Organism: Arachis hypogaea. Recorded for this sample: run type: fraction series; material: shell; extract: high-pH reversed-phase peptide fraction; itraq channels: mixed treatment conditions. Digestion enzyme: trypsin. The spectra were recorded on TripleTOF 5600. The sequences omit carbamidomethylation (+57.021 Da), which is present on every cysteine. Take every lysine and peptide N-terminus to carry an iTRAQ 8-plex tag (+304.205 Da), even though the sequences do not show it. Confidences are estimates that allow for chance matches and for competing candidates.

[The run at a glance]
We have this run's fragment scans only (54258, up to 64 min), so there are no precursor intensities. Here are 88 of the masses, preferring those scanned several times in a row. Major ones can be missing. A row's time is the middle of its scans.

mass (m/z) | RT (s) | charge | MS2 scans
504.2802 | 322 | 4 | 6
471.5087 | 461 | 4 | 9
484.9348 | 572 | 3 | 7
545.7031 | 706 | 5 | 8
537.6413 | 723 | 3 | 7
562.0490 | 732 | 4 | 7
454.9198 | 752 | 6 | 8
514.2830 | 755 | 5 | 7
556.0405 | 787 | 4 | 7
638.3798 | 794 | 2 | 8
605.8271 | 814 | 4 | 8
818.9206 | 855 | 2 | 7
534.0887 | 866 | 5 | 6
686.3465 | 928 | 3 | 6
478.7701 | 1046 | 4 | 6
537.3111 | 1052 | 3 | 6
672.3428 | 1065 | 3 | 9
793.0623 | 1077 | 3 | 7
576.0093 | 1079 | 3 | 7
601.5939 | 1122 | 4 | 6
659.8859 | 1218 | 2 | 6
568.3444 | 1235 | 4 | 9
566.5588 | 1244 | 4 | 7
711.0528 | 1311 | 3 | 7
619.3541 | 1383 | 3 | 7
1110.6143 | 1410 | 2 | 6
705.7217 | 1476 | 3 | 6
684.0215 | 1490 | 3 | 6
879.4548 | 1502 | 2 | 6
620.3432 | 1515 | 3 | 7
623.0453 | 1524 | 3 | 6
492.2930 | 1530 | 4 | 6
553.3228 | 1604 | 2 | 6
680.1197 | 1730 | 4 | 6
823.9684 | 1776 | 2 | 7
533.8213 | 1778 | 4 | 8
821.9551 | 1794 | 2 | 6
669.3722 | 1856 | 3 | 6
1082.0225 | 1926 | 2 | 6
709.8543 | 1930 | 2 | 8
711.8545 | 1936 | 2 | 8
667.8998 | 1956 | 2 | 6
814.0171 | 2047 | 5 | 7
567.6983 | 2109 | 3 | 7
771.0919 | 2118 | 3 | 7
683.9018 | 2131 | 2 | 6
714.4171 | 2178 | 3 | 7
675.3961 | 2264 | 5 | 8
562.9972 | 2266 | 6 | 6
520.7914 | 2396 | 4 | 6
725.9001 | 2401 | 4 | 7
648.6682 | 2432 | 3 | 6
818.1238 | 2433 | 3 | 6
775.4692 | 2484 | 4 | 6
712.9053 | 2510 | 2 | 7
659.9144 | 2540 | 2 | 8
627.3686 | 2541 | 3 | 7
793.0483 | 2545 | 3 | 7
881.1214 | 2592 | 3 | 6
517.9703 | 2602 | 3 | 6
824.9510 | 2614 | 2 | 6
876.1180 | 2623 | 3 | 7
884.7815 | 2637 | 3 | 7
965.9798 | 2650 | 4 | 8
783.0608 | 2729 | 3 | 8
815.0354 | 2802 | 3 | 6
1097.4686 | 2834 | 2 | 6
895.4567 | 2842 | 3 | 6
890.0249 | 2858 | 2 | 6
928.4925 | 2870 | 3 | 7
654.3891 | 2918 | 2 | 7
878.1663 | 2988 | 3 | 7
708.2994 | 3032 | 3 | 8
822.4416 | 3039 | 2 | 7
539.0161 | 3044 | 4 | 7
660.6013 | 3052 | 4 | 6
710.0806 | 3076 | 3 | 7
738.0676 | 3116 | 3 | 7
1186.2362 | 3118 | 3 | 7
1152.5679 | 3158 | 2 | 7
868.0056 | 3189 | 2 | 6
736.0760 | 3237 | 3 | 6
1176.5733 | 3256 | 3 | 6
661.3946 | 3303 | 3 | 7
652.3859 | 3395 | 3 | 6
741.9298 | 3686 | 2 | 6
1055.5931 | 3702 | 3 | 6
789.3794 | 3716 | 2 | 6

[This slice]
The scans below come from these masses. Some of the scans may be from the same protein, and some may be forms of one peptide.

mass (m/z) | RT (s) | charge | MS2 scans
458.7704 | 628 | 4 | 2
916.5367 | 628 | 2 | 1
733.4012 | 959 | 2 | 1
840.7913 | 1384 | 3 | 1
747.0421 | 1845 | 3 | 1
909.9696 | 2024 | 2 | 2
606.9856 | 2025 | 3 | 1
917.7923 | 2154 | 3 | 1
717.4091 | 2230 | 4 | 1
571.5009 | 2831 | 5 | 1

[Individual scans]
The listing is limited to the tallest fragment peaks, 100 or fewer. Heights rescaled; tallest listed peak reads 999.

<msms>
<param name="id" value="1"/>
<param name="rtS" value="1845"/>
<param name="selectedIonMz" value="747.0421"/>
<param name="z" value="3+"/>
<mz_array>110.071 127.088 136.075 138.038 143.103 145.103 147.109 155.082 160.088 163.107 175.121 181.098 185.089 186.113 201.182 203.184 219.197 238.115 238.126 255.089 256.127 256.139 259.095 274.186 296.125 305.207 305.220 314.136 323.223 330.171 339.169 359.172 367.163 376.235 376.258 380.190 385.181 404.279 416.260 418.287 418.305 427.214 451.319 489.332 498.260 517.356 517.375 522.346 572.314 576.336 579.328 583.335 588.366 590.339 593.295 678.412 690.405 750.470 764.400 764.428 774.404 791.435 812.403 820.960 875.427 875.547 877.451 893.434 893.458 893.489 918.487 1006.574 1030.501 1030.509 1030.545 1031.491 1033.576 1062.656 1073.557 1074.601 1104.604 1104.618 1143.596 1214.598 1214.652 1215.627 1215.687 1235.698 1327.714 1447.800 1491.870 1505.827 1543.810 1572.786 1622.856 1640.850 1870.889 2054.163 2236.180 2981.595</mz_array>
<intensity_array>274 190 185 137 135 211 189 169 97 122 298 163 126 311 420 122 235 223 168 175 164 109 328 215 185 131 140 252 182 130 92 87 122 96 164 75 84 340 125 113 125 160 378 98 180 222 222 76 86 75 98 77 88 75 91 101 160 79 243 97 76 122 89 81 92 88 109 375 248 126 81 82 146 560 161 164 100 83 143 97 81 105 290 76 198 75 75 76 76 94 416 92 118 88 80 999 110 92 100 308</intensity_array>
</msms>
Candidate sequences: unknown

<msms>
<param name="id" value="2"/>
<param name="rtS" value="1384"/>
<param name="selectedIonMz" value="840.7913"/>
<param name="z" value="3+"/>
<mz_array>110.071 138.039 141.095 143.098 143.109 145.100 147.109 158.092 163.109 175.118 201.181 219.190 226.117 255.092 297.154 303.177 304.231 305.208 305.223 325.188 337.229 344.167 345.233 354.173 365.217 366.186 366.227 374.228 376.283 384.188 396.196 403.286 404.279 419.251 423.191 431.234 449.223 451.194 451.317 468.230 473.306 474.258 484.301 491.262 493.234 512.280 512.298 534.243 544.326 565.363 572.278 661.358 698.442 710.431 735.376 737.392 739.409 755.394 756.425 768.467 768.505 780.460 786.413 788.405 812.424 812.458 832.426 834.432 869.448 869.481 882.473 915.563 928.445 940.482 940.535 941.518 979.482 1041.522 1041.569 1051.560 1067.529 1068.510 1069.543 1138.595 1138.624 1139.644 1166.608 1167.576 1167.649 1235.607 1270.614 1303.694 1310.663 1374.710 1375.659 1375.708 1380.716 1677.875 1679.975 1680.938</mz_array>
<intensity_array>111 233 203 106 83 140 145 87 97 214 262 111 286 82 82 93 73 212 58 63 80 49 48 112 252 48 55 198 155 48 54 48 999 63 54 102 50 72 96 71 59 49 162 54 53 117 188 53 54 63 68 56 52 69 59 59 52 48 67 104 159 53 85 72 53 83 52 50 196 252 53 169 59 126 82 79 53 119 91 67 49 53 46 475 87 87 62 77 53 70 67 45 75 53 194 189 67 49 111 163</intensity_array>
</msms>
Candidate sequences:
1. VPPVAFPQAGNPTAGGPNIQQR (prob. 99%)
Protein: Protein YIP (Ahy_A03g012532, A0A445DTJ6)
Fragment ions:
y1-NH3 158.092
y1 175.118
int. PQA 297.154
y2 303.177
int. PNI 325.188
int. PQAG 354.173
int. PPVA 365.217
a1 376.283
int. NPTA 384.188
b1 404.279
y3 431.234
y10-H2O^2+ 512.280
y4 544.326
b5 768.505
y7 812.424
y8 869.448
b6 915.563
y9 940.482
y11 1138.595
y12-NH3 1235.607
y14 1380.716

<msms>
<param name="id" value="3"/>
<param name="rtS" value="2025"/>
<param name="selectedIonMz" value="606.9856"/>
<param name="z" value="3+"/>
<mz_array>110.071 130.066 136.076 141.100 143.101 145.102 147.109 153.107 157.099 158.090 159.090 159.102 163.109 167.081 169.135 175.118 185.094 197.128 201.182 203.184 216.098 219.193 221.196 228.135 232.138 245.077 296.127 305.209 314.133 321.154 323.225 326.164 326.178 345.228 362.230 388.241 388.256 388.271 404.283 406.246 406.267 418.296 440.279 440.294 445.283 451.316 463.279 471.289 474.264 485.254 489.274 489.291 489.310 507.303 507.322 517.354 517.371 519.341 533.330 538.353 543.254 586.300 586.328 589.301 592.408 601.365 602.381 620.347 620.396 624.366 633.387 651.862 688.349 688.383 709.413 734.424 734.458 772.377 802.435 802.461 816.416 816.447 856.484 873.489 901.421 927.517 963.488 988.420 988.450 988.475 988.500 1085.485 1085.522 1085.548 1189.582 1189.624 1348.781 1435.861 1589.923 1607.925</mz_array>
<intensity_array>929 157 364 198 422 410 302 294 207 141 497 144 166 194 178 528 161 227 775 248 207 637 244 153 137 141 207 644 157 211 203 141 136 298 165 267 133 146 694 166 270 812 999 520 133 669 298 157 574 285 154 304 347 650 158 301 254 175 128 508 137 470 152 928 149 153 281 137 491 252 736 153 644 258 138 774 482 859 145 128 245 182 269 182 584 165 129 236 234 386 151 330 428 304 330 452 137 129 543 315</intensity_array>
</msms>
Candidate sequences:
1. TTLNPSEWTFYR (prob. 99%)
Protein: SGNH hydrolase-type esterase domain-containing protein (Ahy_B10g102664, A0A444X297)
Fragment ions:
immonium Y 136.076
y1-NH3 158.090
immonium W 159.090
y1 175.118
int. PSE 314.133
y2-NH3 321.154
b1 406.267
y3 485.254
b2-H2O 489.291
b2 507.303
y8^2+ 543.254
y4 586.300
a3 592.408
b3-H2O 602.381
b3 620.396
b4 734.424
y5 772.377
y6 901.421
y7 988.450
y8 1085.522

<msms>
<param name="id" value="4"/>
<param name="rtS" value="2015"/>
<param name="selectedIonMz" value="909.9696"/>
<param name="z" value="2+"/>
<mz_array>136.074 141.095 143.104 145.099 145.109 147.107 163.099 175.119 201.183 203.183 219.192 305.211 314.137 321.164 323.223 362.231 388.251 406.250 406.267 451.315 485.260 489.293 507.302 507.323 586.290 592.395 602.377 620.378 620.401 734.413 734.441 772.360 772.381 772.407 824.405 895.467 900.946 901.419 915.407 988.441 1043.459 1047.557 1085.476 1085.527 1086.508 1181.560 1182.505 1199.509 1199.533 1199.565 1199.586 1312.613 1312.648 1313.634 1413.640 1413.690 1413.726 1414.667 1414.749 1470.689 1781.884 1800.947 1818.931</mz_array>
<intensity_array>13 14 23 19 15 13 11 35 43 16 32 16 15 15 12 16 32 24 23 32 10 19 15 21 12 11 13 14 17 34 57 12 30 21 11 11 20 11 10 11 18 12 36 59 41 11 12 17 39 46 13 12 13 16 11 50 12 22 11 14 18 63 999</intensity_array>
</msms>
The same neutral mass as scan 3, in a different charge state and at about the same time. The peaks in common include scan 3's b3, b4, y1, y4, y5, y6, y7 and y8.
Candidate sequences:
1. TTLNPSEWTFYR (prob. 99%)
Protein: SGNH hydrolase-type esterase domain-containing protein (Ahy_B10g102664, A0A444X297)
Fragment ions:
immonium Y 136.074
y1 175.119
b1 406.267
b2-H2O 489.293
b2 507.302
y4 586.290
a3 592.395
b3-H2O 602.377
b3 620.401
b4 734.441
y5 772.381
y6 901.419
y7 988.441
b7 1047.557
y8 1085.527
y9-H2O 1181.560
y9-NH3 1182.505
y9 1199.533
y10 1312.648
y11 1413.690
p 1818.931

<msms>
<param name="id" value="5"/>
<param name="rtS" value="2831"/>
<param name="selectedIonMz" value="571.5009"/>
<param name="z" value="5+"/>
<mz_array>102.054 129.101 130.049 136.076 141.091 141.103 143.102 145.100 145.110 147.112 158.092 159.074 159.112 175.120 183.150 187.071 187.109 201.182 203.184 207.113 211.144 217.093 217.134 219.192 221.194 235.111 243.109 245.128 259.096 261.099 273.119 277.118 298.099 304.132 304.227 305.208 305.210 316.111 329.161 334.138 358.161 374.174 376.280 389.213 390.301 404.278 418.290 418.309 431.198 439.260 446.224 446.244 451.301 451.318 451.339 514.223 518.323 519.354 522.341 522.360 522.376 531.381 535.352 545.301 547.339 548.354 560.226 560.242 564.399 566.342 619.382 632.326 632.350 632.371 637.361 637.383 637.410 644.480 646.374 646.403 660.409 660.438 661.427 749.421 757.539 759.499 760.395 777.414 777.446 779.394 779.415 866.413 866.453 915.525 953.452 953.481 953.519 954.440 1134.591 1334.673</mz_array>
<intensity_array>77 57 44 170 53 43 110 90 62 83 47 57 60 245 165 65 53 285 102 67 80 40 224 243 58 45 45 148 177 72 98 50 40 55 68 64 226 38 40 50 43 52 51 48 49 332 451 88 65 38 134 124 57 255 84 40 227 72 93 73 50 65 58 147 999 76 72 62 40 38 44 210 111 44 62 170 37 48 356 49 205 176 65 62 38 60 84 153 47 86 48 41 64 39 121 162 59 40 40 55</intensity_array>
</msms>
Candidate sequences:
1. VNQMIEDAEPFEGEPLLDAK (prob. 90%)
Protein: Elongation factor 1-gamma (Ahy_B08g089274, A0A444XX41)
Fragment ions:
immonium E 102.054
cleaved tag 305.210
a1 376.280
b1 404.278
y1 451.318
b2 518.323
y2 522.360
y3-H2O 619.382
y3 637.383
b3 646.374
b4-NH3 760.395
b4 777.414
b7 1134.591
b9 1334.673

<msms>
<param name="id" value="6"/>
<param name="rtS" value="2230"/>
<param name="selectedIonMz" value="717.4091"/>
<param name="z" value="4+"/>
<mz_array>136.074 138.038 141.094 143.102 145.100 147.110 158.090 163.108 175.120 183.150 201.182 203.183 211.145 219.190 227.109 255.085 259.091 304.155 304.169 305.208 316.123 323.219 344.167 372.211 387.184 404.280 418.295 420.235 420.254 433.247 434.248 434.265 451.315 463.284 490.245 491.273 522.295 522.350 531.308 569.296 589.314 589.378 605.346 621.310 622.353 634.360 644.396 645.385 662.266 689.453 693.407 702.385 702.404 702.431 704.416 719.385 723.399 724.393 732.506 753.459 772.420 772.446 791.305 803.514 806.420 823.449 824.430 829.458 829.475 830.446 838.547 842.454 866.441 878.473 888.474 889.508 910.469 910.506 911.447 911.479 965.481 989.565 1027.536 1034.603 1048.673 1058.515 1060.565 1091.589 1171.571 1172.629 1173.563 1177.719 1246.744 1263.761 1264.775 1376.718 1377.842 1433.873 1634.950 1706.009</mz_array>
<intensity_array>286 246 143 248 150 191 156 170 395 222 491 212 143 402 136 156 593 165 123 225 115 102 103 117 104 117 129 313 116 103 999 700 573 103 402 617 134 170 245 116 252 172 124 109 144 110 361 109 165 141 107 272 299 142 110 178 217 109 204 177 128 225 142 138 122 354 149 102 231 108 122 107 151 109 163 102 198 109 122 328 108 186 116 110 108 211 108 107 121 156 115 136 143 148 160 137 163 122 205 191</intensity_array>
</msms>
Candidate sequences:
1. KTPIESLQEATATSVLVPSMR (prob. 99%)
Protein: D-isomer specific 2-hydroxyacid dehydrogenase NAD-binding domain-containing protein (Ahy_B04g072224, A0A444ZMU0)
Fragment ions:
y1-NH3 158.090
y1 175.120
y4 490.245
y5 589.314
b5^2+ 589.378
y6 702.404
b8^2+ 753.459
b2 838.547
y9 989.565
y10 1060.565
b5 1177.719
b6-H2O 1246.744
b6 1264.775
b7 1377.842
b9 1634.950
b10 1706.009

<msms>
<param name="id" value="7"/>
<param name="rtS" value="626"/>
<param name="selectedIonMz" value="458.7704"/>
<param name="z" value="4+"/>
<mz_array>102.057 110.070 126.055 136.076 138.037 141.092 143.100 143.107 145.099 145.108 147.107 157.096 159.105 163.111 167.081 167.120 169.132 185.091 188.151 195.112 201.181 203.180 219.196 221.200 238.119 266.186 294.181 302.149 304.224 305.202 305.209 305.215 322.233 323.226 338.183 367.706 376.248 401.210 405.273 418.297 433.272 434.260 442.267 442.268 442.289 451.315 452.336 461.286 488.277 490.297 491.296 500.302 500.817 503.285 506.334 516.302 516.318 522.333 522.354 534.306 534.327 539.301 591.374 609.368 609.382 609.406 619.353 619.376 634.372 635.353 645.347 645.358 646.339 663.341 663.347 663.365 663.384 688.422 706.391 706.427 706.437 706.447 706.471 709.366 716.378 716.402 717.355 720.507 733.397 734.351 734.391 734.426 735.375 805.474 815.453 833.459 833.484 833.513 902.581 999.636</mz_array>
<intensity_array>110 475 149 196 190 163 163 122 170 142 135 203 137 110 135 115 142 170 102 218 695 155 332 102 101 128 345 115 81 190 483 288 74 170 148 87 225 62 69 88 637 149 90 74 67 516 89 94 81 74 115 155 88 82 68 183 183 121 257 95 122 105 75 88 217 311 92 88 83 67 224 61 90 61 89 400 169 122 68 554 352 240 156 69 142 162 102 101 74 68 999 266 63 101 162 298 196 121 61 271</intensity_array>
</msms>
Candidate sequences:
1. QTEAVPPVPSAK (prob. 99%)
Protein: Elongation factor 1-gamma (Ahy_B08g089274, A0A444XX41)
Fragment ions:
int. VPP 294.181
y3^2+ 305.202
cleaved tag 305.209
a1 405.273
b1 433.272
y1 451.315
y7-H2O^2+ 491.296
y7^2+ 500.302
a2 506.334
b2-H2O 516.302
y2 522.354
b2 534.327
y3-H2O 591.374
y3 609.382
b3-H2O 645.347
b3-NH3 646.339
b3 663.365
y4-H2O 688.422
y4 706.437
b4-H2O 716.378
b4 734.391
a5 805.474
b5-H2O 815.453
b5 833.459

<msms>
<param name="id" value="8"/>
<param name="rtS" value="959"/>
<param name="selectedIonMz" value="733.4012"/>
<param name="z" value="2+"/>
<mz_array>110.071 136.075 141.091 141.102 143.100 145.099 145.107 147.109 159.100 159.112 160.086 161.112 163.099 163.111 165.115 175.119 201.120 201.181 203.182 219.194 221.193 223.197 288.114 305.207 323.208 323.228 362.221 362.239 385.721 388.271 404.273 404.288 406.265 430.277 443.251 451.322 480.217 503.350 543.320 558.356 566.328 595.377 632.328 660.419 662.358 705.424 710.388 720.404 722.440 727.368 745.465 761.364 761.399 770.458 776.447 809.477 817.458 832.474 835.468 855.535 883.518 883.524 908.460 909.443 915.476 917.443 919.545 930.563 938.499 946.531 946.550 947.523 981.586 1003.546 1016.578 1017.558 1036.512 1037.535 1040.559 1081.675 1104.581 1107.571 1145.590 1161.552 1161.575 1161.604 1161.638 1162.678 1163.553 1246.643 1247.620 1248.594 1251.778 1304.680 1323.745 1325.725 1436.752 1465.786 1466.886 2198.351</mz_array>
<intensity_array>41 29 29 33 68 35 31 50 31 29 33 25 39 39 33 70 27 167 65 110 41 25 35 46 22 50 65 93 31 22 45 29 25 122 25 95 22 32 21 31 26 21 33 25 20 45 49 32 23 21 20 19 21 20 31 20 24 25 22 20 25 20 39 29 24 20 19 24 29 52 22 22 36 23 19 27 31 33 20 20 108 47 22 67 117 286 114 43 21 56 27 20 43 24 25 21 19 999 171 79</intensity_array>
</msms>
Candidate sequences:
1. GPVFESN[+0.9840]AIAR (prob. 70%)
Protein: Elongation factor 1-gamma (Ahy_B08g089274, A0A444XX41), if the peptide is right
Fragment ions:
y1 175.119
b1 362.239
y4 430.277
b3 558.356
y6 632.328
b4 705.424
y7 761.364
y8 908.460
b7 1036.512
y10 1104.581
b8 1107.571

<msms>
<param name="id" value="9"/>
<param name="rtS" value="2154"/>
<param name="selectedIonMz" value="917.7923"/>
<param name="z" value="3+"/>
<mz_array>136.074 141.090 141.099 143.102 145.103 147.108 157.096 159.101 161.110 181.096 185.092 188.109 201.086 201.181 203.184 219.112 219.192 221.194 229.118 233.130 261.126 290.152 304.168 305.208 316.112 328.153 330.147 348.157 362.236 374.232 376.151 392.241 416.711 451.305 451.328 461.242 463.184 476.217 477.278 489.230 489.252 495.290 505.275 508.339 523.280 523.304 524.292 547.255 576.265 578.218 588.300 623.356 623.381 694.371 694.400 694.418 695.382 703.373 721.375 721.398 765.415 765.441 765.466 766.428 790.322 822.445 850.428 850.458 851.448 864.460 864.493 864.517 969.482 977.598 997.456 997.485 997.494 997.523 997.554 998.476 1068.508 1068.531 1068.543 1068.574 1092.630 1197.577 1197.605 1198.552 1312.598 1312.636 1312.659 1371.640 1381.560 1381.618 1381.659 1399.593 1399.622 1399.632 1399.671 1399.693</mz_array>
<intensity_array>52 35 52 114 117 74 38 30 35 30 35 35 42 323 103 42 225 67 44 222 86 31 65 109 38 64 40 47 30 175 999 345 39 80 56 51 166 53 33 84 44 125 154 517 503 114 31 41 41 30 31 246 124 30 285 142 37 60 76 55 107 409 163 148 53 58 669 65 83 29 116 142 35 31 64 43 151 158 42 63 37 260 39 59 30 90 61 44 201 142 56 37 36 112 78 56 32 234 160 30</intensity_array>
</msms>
Candidate sequences:
1. SMPTEFAEDSPYDLVAADGK (prob. 99%)
Protein: SGNH hydrolase-type esterase domain-containing protein (Ahy_B10g102664, A0A444X297)
Fragment ions:
immonium Y 136.074
int. SP-CO 157.096
int. SP 185.092
int. AE 201.086
int. FA 219.112
int. DL 229.118
int. AED 316.112
int. MPT 330.147
int. EFA 348.157
int. PYD 376.151
b1 392.241
int. FAED 463.184
int. PYDL 489.230
a2 495.290
b2-H2O 505.275
y2 508.339
b2 523.280
int. PYDLV 588.300
y3 623.356
y4 694.400
b4-H2O 703.373
b4 721.375
y5 765.441
b5 850.428
y6 864.517
y7 977.598
b6 997.494
b7 1068.531
y8 1092.630
b8 1197.577
b9 1312.598
a10 1371.640
b10-H2O 1381.618
b10 1399.632

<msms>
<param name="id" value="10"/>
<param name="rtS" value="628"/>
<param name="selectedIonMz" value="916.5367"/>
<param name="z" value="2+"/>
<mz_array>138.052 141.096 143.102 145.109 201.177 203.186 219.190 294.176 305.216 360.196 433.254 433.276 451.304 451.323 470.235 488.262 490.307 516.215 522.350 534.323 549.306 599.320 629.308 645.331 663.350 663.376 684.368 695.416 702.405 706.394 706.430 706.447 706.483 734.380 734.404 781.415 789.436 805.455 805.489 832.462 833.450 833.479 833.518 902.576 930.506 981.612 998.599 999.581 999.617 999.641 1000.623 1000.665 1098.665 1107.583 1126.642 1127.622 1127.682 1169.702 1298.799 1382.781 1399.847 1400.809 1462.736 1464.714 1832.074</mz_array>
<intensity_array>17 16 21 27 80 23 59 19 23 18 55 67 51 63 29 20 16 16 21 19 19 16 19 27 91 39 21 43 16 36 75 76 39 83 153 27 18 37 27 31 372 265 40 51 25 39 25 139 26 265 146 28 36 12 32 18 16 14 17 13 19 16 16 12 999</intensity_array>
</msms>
Same neutral mass as scan 7, in a different charge state and at about the same time. Shared peaks include scan 7's b1, b2, b3, b4, b5, y1, y2 and y4.
Candidate sequences:
1. QTEAVPPVPSAK (prob. 99%)
Protein: Elongation factor 1-gamma (Ahy_B08g089274, A0A444XX41)
Fragment ions:
cleaved tag 305.216
b1 433.276
y1 451.323
y2 522.350
b2 534.323
int. PPVPSA 549.306
b3 663.350
y4 706.447
b4 734.404
b5 833.479
y6 902.576
b6 930.506
y7-H2O 981.612
y7 999.617
y8 1098.665
b8 1126.642
y9 1169.702
y11-NH3 1382.781
p 1832.074

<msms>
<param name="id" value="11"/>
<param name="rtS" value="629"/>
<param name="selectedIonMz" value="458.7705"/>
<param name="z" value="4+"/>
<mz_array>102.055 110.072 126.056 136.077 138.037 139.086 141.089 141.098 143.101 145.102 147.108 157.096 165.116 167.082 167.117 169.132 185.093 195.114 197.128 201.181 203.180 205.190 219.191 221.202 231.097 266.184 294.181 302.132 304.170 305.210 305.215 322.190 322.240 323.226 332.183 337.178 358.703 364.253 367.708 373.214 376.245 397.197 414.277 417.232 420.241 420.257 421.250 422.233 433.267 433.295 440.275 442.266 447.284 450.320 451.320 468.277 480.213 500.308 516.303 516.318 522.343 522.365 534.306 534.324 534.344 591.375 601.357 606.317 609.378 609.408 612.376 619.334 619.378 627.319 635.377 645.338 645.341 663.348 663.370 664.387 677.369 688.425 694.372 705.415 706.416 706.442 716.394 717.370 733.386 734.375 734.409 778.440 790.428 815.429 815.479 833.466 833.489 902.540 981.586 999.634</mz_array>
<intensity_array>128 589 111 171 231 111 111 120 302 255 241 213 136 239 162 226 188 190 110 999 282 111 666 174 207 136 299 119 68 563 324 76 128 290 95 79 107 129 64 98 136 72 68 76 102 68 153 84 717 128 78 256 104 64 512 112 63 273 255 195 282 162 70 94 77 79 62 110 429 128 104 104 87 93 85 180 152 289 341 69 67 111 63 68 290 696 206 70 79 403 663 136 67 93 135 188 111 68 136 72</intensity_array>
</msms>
Same precursor as scan 7 and at about the same time. The peaks in common include that scan's b2, b3, b5, y1, y2, y3, y4 and y7^2+.
Candidate sequences:
1. QTEAVPPVPSAK (prob. 99%)
Protein: Elongation factor 1-gamma (Ahy_B08g089274, A0A444XX41)
Fragment ions:
immonium E 102.055
int. VPP 294.181
cleaved tag 305.215
b1 433.267
y1 451.320
y7^2+ 500.308
b2-H2O 516.303
y2 522.365
b2 534.324
y3-H2O 591.375
y3 609.378
a3 635.377
b3-H2O 645.341
b3 663.370
y4-H2O 688.425
y4 706.442
b4-H2O 716.394
b4-NH3 717.370
b4 734.409
b5 833.466
y7-H2O 981.586
y7 999.634

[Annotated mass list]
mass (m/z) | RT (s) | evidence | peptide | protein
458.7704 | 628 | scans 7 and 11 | QTEAVPPVPSAK | Elongation factor 1-gamma (A0A444XX41)
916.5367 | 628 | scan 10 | QTEAVPPVPSAK | Elongation factor 1-gamma (A0A444XX41)
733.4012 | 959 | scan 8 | GPVFESN[+0.9840]AIAR (uncertain) | Elongation factor 1-gamma (A0A444XX41), if the peptide is right
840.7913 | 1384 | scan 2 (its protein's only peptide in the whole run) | VPPVAFPQAGNPTAGGPNIQQR | Protein YIP (A0A445DTJ6) (rests on one peptide)
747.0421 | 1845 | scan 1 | no label | -
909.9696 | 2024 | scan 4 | TTLNPSEWTFYR | SGNH hydrolase-type esterase domain-containing protein (A0A444X297)
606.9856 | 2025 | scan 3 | TTLNPSEWTFYR | SGNH hydrolase-type esterase domain-containing protein (A0A444X297)
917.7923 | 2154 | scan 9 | SMPTEFAEDSPYDLVAADGK | SGNH hydrolase-type esterase domain-containing protein (A0A444X297)
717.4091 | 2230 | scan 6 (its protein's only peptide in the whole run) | KTPIESLQEATATSVLVPSMR | D-isomer specific 2-hydroxyacid dehydrogenase NAD-binding domain-containing protein (A0A444ZMU0) (rests on one peptide)
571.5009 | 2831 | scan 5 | VNQMIEDAEPFEGEPLLDAK | Elongation factor 1-gamma (A0A444XX41)

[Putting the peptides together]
- Scans 3, 4 and 9: 2 peptides of SGNH hydrolase-type esterase domain-containing protein (Ahy_B10g102664, A0A444X297). These scans cover residues 220-251 of its 256 residues.
- Scans 5, 7, 10 and 11: 2 peptides of Elongation factor 1-gamma (Ahy_B08g089274, A0A444XX41). These scans cover residues 232-243 and 423-442 of its 445 residues. Scan 8 may belong here too.